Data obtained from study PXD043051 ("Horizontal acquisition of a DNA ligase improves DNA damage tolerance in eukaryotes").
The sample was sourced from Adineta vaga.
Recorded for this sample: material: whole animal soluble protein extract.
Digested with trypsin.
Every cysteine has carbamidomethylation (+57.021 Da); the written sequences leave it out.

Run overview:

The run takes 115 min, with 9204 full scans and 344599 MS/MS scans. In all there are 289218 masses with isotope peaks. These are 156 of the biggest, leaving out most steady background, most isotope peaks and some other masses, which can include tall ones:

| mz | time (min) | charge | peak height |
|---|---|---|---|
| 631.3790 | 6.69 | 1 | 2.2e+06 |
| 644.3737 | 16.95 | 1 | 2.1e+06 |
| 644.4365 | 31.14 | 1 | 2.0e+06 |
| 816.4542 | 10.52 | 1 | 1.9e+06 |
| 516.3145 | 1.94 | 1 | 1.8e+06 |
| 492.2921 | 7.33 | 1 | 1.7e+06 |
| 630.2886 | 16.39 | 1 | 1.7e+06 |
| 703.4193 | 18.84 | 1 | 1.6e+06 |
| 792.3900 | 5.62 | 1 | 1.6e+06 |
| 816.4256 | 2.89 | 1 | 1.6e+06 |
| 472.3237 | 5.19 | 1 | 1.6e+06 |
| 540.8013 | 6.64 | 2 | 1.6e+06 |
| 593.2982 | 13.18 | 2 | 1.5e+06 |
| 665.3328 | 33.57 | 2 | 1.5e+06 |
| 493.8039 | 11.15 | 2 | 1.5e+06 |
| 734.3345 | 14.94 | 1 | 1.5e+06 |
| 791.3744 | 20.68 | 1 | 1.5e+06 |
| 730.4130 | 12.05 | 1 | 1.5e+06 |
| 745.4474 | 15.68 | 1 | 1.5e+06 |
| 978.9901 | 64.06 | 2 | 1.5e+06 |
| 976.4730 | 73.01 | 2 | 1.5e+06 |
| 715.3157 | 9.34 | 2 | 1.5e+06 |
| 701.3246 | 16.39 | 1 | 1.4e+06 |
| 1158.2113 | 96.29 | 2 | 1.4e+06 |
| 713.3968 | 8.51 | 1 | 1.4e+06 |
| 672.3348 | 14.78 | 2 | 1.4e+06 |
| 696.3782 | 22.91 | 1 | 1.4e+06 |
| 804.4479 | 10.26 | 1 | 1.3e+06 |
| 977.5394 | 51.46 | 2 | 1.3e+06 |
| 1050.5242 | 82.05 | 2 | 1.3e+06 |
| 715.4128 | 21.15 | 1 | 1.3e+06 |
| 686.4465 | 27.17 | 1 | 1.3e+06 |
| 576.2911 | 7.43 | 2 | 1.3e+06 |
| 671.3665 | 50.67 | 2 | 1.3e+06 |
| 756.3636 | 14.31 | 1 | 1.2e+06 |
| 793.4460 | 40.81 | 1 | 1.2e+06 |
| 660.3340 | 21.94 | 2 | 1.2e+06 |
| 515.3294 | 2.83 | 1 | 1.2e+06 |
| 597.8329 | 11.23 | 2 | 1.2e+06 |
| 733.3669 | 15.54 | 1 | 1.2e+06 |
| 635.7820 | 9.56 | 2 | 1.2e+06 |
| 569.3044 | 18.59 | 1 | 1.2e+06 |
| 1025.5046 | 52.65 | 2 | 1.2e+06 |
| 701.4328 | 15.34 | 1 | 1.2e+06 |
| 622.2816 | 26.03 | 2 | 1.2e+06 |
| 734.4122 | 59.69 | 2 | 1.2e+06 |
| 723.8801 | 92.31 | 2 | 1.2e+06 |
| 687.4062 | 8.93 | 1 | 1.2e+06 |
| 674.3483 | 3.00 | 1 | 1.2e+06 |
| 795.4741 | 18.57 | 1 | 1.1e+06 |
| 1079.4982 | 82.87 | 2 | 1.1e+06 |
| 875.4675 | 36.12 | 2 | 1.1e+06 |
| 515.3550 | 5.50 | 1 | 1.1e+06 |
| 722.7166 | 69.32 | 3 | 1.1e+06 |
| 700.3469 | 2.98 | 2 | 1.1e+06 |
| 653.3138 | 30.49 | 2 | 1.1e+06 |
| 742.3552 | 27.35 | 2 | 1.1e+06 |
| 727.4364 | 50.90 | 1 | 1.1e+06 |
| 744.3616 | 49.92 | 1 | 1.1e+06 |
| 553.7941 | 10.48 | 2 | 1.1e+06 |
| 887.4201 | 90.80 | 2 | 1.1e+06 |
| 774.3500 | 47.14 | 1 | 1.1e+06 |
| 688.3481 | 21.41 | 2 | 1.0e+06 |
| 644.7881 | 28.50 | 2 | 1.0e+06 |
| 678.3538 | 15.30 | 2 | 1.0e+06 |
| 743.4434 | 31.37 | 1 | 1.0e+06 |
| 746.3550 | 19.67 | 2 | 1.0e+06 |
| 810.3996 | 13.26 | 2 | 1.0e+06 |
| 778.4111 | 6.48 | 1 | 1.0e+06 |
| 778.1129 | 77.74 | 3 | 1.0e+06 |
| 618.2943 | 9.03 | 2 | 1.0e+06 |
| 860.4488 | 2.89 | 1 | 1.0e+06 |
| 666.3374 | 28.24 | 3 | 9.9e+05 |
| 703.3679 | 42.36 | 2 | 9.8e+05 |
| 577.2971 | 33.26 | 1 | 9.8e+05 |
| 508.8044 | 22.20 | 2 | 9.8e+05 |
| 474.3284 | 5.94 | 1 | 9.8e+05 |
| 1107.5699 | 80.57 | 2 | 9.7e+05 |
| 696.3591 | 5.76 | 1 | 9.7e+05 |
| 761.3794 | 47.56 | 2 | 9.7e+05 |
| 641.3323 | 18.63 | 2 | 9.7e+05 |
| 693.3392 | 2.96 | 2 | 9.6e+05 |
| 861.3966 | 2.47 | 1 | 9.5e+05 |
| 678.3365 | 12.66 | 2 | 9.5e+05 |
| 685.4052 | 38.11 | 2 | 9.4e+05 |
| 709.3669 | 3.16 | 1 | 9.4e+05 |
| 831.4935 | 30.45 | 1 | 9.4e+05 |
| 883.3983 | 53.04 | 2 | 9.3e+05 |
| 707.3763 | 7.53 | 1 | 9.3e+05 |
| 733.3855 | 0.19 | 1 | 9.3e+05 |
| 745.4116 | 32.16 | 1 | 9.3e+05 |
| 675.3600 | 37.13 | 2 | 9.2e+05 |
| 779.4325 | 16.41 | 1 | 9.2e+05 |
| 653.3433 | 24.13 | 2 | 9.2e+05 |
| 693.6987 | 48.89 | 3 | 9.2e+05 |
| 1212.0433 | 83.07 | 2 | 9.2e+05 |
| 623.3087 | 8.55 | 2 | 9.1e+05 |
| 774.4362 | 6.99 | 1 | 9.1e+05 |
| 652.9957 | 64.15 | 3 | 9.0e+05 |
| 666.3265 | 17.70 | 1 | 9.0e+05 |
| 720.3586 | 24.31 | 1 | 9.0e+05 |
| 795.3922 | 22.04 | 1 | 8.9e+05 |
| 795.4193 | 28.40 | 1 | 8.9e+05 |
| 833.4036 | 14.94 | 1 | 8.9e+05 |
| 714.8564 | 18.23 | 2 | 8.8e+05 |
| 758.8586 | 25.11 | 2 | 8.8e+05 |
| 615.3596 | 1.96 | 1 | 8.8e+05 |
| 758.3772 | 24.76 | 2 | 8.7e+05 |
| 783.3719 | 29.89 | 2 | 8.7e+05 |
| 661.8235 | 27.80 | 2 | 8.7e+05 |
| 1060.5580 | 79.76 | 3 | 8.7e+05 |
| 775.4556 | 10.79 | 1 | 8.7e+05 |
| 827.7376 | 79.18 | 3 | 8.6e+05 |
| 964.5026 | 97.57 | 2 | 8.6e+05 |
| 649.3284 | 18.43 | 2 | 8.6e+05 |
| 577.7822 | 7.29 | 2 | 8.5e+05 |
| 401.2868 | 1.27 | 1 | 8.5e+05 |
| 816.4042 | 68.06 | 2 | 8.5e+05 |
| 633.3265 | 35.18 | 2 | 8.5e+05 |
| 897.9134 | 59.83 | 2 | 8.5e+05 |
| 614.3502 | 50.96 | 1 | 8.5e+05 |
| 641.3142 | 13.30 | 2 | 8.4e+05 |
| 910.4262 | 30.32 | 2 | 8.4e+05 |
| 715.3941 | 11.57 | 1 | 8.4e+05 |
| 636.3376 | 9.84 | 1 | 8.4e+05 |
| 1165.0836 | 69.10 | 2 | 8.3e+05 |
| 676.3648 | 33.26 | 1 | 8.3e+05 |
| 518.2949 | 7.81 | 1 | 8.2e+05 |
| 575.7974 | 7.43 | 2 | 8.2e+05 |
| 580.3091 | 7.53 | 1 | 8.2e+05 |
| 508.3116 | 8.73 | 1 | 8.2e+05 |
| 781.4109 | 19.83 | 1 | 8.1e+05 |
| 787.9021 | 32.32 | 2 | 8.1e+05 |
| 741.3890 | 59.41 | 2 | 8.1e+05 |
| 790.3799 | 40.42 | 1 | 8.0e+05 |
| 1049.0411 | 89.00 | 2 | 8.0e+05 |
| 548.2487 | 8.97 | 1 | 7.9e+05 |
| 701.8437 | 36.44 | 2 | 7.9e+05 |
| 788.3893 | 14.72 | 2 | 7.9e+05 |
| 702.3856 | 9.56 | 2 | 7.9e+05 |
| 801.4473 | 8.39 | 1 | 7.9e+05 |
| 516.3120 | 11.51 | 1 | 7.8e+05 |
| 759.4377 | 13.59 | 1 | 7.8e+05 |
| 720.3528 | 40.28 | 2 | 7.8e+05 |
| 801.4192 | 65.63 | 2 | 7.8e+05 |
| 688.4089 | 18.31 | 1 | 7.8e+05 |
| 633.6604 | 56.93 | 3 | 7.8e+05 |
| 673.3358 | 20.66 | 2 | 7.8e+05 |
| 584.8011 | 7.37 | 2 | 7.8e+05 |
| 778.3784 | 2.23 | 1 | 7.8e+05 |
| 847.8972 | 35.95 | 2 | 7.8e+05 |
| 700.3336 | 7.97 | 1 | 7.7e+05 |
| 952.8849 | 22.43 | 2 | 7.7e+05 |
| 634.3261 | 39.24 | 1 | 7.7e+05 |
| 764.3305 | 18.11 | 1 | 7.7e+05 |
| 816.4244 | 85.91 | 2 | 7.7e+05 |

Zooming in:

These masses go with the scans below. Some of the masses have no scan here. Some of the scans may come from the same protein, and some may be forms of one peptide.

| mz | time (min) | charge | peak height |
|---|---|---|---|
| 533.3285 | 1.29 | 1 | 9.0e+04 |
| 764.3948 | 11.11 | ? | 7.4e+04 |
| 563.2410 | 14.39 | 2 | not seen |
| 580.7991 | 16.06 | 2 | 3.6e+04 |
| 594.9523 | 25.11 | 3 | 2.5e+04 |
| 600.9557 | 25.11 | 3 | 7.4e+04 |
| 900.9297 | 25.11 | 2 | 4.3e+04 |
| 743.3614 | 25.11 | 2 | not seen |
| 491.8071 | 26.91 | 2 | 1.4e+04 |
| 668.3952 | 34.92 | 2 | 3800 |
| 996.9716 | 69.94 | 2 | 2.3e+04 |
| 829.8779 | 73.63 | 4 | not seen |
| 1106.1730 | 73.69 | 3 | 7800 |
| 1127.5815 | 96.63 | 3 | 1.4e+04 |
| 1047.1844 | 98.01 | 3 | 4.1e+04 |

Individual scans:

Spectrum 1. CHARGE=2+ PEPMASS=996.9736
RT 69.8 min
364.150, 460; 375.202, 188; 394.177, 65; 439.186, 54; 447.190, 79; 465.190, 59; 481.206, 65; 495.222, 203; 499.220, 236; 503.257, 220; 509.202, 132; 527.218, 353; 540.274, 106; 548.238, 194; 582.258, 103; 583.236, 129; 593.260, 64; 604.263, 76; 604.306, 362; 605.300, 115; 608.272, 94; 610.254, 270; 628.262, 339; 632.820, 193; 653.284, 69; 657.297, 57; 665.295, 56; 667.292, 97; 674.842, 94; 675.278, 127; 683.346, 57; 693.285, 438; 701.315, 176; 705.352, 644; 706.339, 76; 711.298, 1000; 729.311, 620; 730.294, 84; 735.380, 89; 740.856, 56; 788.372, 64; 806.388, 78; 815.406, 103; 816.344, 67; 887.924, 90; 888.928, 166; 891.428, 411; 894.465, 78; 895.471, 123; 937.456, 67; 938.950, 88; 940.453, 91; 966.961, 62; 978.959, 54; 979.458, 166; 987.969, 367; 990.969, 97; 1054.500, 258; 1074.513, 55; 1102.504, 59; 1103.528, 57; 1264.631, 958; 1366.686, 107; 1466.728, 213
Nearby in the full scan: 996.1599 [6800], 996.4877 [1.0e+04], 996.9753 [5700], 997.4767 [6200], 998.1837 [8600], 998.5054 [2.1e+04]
Labelled peaks:
375.202	y(3)
503.257	y(4)
604.306	y(5)
705.352	y(6)
891.428	y(7)
1054.500	y(8)
1264.631	y(10)
632.820	y(10)++
683.346	y(11)++
1466.728	y(12)
815.406	y(13)++
888.928	y(14)++
364.150	b(3)
527.218	b(4)
628.262	b(5)
729.311	b(6)
1102.504	b(9)
674.842	y(11)-NH3++
806.388	y(13)-H2O++
937.456	y(15)-H2O++
509.202	b(4)-H2O
610.254	b(5)-H2O
711.298	b(6)-H2O
499.220	a(4)
701.315	a(6)
1074.513	a(9)
987.969	precursor-H2O++
Candidates, best first:
#1 TDFYTTPIYWTTQNNK (confidence 99%)

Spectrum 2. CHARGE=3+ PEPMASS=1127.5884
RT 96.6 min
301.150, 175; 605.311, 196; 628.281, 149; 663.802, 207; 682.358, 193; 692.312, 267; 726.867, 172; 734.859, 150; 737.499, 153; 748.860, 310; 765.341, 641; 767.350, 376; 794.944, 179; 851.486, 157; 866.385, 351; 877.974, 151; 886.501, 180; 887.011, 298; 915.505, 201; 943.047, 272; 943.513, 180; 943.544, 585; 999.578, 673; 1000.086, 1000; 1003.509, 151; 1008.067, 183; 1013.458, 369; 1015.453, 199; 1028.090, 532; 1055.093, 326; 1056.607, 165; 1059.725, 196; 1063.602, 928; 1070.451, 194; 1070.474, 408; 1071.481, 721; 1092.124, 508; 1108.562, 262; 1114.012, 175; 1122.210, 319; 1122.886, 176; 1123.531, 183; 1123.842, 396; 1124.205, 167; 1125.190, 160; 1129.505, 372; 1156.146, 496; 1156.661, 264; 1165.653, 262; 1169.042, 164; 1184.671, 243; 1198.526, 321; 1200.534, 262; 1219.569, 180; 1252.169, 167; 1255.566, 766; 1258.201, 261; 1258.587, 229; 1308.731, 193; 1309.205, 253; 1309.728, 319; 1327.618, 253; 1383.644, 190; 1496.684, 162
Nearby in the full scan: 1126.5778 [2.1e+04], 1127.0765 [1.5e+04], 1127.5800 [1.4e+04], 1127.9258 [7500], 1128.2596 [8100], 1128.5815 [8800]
Labelled peaks:
605.311	y(5)
765.341	y(6)
866.385	y(7)
1013.458	y(8)
1070.474	y(9)
1198.526	y(11)
1255.566	y(12)
628.281	y(12)++
663.802	y(13)++
692.312	y(14)++
1496.684	y(15)
748.860	y(15)++
886.501	b(16)++
943.047	b(17)++
999.578	b(18)++
1028.090	b(19)++
1063.602	b(20)++
1092.124	b(21)++
1156.146	b(23)++
1184.671	b(24)++
1258.201	b(25)++
1308.731	b(26)++
877.974	b(16)-NH3++
1055.093	b(20)-NH3++
943.544	b(17)++ iso1
1000.086	b(18)++ iso1
Candidates, best first:
#1 IKIPENLEIEPEPVVAIIGAGAGGFTCADMLR (confidence 90%)

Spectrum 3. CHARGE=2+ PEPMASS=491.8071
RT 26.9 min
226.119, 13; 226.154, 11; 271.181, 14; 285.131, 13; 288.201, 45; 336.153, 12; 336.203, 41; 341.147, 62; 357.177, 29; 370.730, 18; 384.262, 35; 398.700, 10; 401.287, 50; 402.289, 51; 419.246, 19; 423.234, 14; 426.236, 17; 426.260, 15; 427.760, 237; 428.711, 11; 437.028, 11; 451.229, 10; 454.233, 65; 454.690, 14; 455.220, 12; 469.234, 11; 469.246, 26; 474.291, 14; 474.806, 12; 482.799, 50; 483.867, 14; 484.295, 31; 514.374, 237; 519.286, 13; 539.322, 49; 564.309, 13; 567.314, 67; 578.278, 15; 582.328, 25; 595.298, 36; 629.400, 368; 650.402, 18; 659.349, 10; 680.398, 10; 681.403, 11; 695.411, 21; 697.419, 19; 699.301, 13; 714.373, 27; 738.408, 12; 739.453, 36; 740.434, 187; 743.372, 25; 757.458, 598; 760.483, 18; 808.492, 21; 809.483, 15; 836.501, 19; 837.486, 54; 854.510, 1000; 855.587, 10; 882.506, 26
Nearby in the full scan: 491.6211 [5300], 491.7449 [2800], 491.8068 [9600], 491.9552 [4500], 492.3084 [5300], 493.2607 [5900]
Labelled peaks:
288.201	y(2)
401.287	y(3)
514.374	y(4)
629.400	y(5)
757.458	y(6)
854.510	y(7)
427.760	y(7)++
226.154	b(2)
469.246	b(4)
582.328	b(5)
695.411	b(6)
808.492	b(7)
271.181	y(2)-NH3
384.262	y(3)-NH3
739.453	y(6)-H2O
740.434	y(6)-NH3
836.501	y(7)-H2O
837.486	y(7)-NH3
419.246	y(7)-NH3++
336.203	b(3)-H2O
451.229	b(4)-H2O
226.119	b(4)-H2O++
564.309	b(5)-H2O
482.799	precursor-H2O++
341.147	int PQD
357.177	int QDL
454.233	int PQDL
567.314	int PQDLL
680.398	int PQDLLL
Candidates, best first:
#1 KPQDLLLR (confidence 99%)

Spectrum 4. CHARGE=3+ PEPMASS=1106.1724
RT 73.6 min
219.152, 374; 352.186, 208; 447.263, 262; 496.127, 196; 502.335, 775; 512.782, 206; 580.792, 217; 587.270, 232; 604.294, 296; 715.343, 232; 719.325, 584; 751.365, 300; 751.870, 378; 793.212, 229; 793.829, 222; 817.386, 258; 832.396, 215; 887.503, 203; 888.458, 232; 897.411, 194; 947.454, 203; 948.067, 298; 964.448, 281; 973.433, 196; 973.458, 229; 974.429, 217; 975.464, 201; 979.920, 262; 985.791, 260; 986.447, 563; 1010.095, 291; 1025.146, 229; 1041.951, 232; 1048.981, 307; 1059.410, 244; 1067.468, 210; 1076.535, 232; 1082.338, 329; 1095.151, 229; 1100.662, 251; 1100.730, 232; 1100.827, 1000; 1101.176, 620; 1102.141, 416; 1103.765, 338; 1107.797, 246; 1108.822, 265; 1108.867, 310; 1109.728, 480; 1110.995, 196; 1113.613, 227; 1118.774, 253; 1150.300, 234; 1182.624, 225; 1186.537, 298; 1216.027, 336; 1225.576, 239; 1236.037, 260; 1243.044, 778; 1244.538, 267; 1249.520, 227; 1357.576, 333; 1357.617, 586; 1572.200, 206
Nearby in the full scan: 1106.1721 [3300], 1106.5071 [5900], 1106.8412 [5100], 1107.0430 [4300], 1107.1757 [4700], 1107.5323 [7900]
Labelled peaks:
502.335	y(4)
887.503	y(8)
512.782	y(9)++
1182.624	y(11)
715.343	y(13)++
973.458	y(17)++
1243.044	y(21)++
604.294	b(5)
719.325	b(6)
832.396	b(7)
964.448	y(17)-H2O++
1059.410	b(17)-NH3++
219.152	a(2)
Candidates, best first:
#1 VFDLEDINCQHWQMACSTGHQAADTILR (confidence 90%)

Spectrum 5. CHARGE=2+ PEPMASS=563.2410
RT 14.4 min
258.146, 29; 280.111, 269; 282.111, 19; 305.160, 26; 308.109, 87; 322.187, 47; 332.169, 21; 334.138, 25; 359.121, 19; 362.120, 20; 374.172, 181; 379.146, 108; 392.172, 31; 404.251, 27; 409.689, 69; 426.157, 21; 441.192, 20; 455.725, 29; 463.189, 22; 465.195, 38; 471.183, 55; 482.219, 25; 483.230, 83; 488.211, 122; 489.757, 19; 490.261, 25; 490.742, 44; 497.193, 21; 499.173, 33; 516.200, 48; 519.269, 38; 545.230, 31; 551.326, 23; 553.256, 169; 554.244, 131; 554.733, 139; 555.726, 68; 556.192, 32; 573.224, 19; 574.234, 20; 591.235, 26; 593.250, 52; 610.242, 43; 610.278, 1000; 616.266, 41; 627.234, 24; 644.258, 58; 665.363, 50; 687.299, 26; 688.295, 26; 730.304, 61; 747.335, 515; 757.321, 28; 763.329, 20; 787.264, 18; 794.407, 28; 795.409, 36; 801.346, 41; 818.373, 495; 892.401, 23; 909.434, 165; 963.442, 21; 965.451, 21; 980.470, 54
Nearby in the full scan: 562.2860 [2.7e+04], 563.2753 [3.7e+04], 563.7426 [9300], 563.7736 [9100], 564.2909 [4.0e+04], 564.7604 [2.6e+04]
Labelled peaks:
322.187	y(2)
482.219	y(3)
553.256	y(4)
610.278	y(5)
747.335	y(6)
374.172	y(6)++
818.373	y(7)
409.689	y(7)++
965.451	y(8)
483.230	y(8)++
308.109	b(2)
379.146	b(3)
516.200	b(4)
573.224	b(5)
644.258	b(6)
305.160	y(2)-NH3
465.195	y(3)-NH3
593.250	y(5)-NH3
730.304	y(6)-NH3
801.346	y(7)-NH3
280.111	a(2)
488.211	a(4)
545.230	a(5)
616.266	a(6)
554.733	precursor-NH3++
426.157	int HGAC
Candidates, best first:
#1 CFAHGACFR (confidence 99%)

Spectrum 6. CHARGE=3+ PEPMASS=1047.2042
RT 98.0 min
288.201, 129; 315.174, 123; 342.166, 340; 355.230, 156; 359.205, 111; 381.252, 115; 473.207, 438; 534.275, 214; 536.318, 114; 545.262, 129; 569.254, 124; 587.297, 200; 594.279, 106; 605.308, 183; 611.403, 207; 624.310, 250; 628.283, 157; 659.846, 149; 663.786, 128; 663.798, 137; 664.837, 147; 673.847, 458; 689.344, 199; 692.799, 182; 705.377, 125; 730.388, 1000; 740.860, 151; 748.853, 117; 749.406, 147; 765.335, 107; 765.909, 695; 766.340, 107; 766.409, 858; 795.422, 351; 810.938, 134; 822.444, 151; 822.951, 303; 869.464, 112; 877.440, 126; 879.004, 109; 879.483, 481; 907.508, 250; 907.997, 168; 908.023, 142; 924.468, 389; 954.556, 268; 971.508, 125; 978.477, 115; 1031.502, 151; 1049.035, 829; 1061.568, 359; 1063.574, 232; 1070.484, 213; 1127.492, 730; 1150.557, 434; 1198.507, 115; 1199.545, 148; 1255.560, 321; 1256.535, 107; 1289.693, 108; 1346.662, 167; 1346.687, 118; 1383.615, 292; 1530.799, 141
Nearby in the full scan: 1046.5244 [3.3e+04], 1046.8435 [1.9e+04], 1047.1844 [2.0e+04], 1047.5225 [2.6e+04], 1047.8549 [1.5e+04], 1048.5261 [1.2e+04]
Relative to scan 2, the neutral mass is about 241.15 Da lighter. The peaks in common include that scan's y(5), y(6), y(9), y(12), y(12)++, y(13)++ and y(15)++.
Labelled peaks:
288.201	y(2)
534.275	y(4)
605.308	y(5)
765.335	y(6)
1070.484	y(9)
1127.492	y(10)
1255.560	y(12)
628.283	y(12)++
663.798	y(13)++
1383.615	y(14)
748.853	y(15)++
1530.799	b(14)
587.297	y(5)-H2O
766.340	y(6) iso1
Candidates, best first:
#1 IPENLEIEPEPVVAIIGAGAGGFTCADMLR (confidence 90%)

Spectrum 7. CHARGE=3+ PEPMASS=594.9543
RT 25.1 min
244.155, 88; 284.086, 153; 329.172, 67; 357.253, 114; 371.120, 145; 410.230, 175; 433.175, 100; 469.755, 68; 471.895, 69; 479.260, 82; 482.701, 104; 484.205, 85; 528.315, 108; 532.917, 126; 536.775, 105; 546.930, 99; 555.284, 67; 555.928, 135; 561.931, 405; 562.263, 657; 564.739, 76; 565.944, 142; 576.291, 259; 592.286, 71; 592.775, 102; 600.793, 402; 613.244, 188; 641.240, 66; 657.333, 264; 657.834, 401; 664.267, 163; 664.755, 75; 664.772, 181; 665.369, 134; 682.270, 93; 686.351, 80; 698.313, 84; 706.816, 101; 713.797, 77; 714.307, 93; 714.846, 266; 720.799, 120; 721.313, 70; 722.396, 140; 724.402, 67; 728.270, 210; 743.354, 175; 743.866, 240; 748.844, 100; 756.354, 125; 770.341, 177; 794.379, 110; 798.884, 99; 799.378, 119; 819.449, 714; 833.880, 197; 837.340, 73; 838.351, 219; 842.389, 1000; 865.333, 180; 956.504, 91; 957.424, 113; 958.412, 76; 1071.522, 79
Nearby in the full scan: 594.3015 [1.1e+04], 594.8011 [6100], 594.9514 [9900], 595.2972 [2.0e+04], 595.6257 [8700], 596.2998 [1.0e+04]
Labelled peaks:
357.253	y(3)
528.315	y(5)
665.369	y(6)
722.396	y(7)
819.449	y(8)
410.230	y(8)++
956.504	y(9)
1071.522	y(10)
600.793	y(11)++
657.333	y(12)++
714.846	y(13)++
743.354	y(14)++
842.389	y(16)++
561.931	y(16)+++
482.701	b(9)++
713.797	b(14)++
770.341	b(15)++
592.286	y(11)-NH3++
833.880	y(16)-NH3++
371.120	int DT[-18.0106]GD
576.291	int PGHGNL
562.263	y(16)+++ iso1
657.834	y(12)++ iso1
Candidates, best first:
#1 VDT[-18.0106]GDIEDHPGHGNLPK (confidence 55%)
#2 VD[-18.0106]TGDIEDHPGHGNLPK (confidence 30%)

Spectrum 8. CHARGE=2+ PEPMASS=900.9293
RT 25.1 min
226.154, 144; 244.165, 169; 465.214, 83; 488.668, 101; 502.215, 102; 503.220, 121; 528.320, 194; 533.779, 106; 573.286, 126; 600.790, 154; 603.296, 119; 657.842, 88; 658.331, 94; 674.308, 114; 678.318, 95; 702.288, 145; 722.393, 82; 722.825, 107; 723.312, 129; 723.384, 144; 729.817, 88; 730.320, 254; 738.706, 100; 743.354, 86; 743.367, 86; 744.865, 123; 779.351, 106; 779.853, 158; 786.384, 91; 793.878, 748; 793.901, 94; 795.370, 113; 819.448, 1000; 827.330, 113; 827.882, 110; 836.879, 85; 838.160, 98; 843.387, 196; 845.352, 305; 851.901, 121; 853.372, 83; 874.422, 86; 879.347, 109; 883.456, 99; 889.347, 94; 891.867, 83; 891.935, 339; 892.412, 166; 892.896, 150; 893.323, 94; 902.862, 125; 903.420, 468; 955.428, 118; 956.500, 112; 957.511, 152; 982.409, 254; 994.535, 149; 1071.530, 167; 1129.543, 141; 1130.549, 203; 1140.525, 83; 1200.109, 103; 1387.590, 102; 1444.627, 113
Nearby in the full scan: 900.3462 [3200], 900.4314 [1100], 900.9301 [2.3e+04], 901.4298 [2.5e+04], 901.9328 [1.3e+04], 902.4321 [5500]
Labelled peaks:
244.165	y(2)
528.320	y(5)
722.393	y(7)
819.448	y(8)
956.500	y(9)
1071.530	y(10)
600.790	y(11)++
743.354	y(14)++
793.878	y(15)++
730.320	b(7)
845.352	b(8)
982.409	b(9)
779.351	b(15)++
827.882	b(16)++
226.154	y(2)-H2O
827.330	b(8)-H2O
892.412	precursor-NH3++
779.853	b(15)++ iso1
Candidates, best first:
#1 VDTGDIEDHPGHGNLPK (confidence 99%)

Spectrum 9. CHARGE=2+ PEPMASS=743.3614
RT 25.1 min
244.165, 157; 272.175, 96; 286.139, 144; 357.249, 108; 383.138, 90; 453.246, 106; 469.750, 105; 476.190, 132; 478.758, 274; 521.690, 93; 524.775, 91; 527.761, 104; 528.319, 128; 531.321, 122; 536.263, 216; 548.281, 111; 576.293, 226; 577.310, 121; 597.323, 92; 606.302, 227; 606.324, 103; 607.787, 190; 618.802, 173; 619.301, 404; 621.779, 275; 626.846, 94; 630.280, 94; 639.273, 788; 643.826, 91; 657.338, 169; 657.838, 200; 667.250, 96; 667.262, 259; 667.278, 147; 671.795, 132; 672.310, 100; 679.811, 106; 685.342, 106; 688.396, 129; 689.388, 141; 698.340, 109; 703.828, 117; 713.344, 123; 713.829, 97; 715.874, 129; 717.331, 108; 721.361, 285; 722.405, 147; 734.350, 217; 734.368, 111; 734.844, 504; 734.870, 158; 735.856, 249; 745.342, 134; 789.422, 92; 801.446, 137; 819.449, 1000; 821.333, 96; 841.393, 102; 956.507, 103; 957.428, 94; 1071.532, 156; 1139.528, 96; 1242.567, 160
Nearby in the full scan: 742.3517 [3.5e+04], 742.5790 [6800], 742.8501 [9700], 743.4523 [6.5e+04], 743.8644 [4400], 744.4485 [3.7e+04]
Compared with scan 8, this peptide measures about 315.14 Da lighter. Shared peaks include that scan's y(2), y(5), y(7), y(8), y(9) and y(10). Shifted by that mass, divided by the ion's charge: scan 8's b(9) to 667.262 (b(6) here), b(15)++ to 621.779 (b(12)++ here).
Labelled peaks:
244.165	y(2)
357.249	y(3)
528.319	y(5)
722.405	y(7)
819.449	y(8)
956.507	y(9)
478.758	y(9)++
1071.532	y(10)
536.263	y(10)++
657.338	y(12)++
286.139	b(3)
667.262	b(6)
821.333	b(8)
1242.567	b(12)
621.779	b(12)++
527.761	y(10)-NH3++
639.273	a(6)
734.350	precursor-H2O++
734.844	precursor-NH3++
576.293	int PGHGNL
657.838	y(12)++ iso1
Candidates, best first:
#1 GDIEDHPGHGNLPK (confidence 99%)

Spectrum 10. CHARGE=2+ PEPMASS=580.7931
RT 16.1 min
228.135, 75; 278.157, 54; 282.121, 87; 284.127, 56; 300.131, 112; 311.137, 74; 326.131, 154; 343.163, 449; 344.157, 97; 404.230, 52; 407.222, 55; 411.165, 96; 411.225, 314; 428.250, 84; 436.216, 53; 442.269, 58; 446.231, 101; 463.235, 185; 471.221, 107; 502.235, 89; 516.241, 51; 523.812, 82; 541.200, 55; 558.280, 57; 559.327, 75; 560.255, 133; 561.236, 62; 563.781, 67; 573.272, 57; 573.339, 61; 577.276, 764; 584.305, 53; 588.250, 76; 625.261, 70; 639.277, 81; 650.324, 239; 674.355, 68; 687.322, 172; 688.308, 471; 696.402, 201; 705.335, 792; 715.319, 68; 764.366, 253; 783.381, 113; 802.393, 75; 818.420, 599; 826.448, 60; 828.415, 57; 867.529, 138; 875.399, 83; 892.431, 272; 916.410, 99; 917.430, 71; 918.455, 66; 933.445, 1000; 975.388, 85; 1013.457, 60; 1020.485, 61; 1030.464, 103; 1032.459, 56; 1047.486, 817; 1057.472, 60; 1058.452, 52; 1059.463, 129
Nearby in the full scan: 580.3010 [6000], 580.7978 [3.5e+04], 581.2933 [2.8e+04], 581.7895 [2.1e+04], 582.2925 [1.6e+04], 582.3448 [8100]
Labelled peaks:
278.157	y(2)
463.235	y(4)
577.276	y(5)
705.335	y(6)
818.420	y(7)
933.445	y(8)
1047.486	y(9)
228.135	b(2)
343.163	b(3)
584.305	b(5)
560.255	y(5)-NH3
688.308	y(6)-NH3
916.410	y(8)-NH3
1030.464	y(9)-NH3
326.131	b(3)-NH3
300.131	int QNG
471.221	int NDLQ
Candidates, best first:
#1 INDLQNGQMK (confidence 99%)

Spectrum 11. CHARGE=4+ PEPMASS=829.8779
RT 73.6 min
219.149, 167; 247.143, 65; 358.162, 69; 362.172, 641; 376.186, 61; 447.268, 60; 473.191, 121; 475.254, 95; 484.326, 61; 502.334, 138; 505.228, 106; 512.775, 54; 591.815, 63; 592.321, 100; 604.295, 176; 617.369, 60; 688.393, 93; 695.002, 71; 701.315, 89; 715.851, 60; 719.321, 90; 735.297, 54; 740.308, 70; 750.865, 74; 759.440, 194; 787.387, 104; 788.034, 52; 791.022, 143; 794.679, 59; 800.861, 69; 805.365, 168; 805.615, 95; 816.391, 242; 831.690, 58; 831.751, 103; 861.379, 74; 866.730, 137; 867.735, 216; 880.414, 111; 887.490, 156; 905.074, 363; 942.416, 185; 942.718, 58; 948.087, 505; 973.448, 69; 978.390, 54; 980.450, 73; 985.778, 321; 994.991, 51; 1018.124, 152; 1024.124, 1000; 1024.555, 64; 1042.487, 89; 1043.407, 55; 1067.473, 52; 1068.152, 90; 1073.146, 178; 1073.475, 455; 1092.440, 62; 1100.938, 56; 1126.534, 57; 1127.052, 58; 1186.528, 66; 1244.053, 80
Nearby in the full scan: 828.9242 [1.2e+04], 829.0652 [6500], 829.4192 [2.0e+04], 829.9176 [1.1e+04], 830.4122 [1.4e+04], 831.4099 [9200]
Same neutral mass as scan 4, at another charge and at about the same time. Recurring here: that scan's b(5), b(6), y(4), y(8), y(9)++ and y(17)++.
Labelled peaks:
502.334	y(4)
617.369	y(5)
688.393	y(6)
759.440	y(7)
887.490	y(8)
1024.555	y(9)
512.775	y(9)++
591.815	y(11)++
750.865	y(14)++
816.391	y(15)++
880.414	y(16)++
973.448	y(17)++
695.002	y(18)+++
791.022	y(20)+++
866.730	y(22)+++
905.074	y(23)+++
948.087	y(24)+++
985.778	y(25)+++
1024.124	y(26)+++
1073.146	y(27)+++
247.143	b(2)
362.172	b(3)
475.254	b(4)
604.295	b(5)
719.321	b(6)
484.326	y(4)-H2O
701.315	b(6)-H2O
219.149	a(2)
358.162	int DLE
376.186	int FDL
473.191	int DLED
505.228	int FDLE
1073.475	y(27)+++ iso1
Candidates, best first:
#1 VFDLEDINCQHWQMACSTGHQAADTILR (confidence 99%)

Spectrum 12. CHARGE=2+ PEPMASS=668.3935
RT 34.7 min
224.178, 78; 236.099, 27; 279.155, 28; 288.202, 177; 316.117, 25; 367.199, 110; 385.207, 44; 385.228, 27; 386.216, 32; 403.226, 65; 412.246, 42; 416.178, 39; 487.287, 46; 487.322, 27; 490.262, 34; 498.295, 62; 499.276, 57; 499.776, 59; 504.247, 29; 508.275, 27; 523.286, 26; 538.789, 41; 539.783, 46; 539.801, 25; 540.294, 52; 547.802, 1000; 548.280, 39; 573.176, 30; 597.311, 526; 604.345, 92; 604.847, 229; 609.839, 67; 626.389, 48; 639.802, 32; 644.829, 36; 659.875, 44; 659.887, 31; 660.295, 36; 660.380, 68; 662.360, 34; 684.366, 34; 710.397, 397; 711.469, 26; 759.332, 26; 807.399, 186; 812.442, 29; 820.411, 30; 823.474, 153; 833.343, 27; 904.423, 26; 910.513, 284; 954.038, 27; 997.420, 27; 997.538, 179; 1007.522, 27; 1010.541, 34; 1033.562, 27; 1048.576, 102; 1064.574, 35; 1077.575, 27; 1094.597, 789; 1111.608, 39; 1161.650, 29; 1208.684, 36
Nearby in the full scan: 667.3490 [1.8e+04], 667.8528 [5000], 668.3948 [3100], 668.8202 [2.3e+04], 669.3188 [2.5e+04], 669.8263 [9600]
Labelled peaks:
288.202	y(2)
403.226	y(3)
540.294	y(4)
597.311	y(5)
710.397	y(6)
823.474	y(7)
412.246	y(7)++
910.513	y(8)
997.538	y(9)
499.276	y(9)++
1094.597	y(10)
547.802	y(10)++
604.345	y(11)++
626.389	b(6)
1048.576	b(10)
1161.650	b(11)
490.262	y(9)-H2O++
1077.575	y(10)-NH3
538.789	y(10)-H2O++
224.178	b(2)-H2O
659.875	precursor-NH3++
385.207	int LPSS
498.295	int PSSLL
499.776	y(9)++ iso1
660.380	precursor-NH3++ iso1
Candidates, best first:
#1 KLPSSLLGHDLR (confidence 99%)

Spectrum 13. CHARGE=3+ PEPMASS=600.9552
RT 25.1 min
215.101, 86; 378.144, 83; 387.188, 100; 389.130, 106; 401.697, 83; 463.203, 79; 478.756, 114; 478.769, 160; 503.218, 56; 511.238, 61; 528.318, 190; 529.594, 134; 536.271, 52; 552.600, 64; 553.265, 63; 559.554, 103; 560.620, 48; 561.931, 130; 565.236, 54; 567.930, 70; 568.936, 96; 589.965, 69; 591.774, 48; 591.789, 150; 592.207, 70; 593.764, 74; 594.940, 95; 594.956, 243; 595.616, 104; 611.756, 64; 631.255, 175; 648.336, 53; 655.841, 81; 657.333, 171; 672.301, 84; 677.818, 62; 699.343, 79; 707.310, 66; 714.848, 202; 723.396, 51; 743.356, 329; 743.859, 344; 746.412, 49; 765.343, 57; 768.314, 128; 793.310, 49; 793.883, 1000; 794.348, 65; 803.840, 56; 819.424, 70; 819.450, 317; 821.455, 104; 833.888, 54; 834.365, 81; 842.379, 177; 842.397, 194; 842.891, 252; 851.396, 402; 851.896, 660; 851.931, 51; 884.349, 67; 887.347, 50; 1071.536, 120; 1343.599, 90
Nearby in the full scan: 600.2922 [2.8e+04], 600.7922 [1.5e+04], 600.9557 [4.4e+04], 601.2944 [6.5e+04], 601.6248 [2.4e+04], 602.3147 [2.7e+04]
The same neutral mass as scan 8, at another charge and at about the same time. Recurring here: scan 8's y(5), y(8), y(10), y(14)++ and y(15)++.
Labelled peaks:
528.318	y(5)
819.450	y(8)
478.756	y(9)++
1071.536	y(10)
536.271	y(10)++
657.333	y(12)++
714.848	y(13)++
743.356	y(14)++
793.883	y(15)++
529.594	y(15)+++
851.396	y(16)++
567.930	y(16)+++
215.101	b(2)
591.789	y(11)-H2O++
842.397	y(16)-H2O++
842.891	y(16)-NH3++
594.956	precursor-H2O+++
387.188	int TGDI
389.130	int DTGD
463.203	int PGHGN
743.859	y(14)++ iso1
851.896	y(16)++ iso1
Candidates, best first:
#1 VDTGDIEDHPGHGNLPK (confidence 99%)

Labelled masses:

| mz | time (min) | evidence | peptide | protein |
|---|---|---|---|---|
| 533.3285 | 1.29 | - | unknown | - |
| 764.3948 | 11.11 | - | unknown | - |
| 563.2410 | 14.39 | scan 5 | CFAHGACFR | Rieske domain-containing protein (A0A814FH30) |
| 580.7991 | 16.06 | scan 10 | INDLQNGQMK | Rieske domain-containing protein (A0A814FH30) |
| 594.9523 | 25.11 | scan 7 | VDT[-18.0106]GDIEDHPGHGNLPK (site uncertain) | Rieske domain-containing protein (A0A814FH30) |
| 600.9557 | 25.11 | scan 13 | VDTGDIEDHPGHGNLPK | Rieske domain-containing protein (A0A814FH30) |
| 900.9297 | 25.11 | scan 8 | VDTGDIEDHPGHGNLPK | Rieske domain-containing protein (A0A814FH30) |
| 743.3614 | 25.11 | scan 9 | GDIEDHPGHGNLPK | Rieske domain-containing protein (A0A814FH30) |
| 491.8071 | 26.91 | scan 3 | KPQDLLLR | Rieske domain-containing protein (A0A814FH30) |
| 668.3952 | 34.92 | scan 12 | KLPSSLLGHDLR | Rieske domain-containing protein (A0A814FH30) |
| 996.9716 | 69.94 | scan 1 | TDFYTTPIYWTTQNNK | a variant or close relative of Rieske domain-containing protein (A0A814FH30) |
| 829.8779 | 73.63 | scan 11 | VFDLEDINCQHWQMACSTGHQAADTILR | Rieske domain-containing protein (A0A814FH30) |
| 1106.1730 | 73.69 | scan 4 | VFDLEDINCQHWQMACSTGHQAADTILR | Rieske domain-containing protein (A0A814FH30) |
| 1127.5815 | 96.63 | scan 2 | IKIPENLEIEPEPVVAIIGAGAGGFTCADMLR | Rieske domain-containing protein (A0A814FH30) |
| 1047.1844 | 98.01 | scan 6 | IPENLEIEPEPVVAIIGAGAGGFTCADMLR | Rieske domain-containing protein (A0A814FH30) |

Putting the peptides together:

- Scans 1, 2, 3, 4, 5, 6, 7, 8, 9, 10, 11, 12 and 13: 10 peptides of Rieske domain-containing protein (EDS130_LOCUS13964, A0A814FH30, Adineta ricciae) or of its close relatives.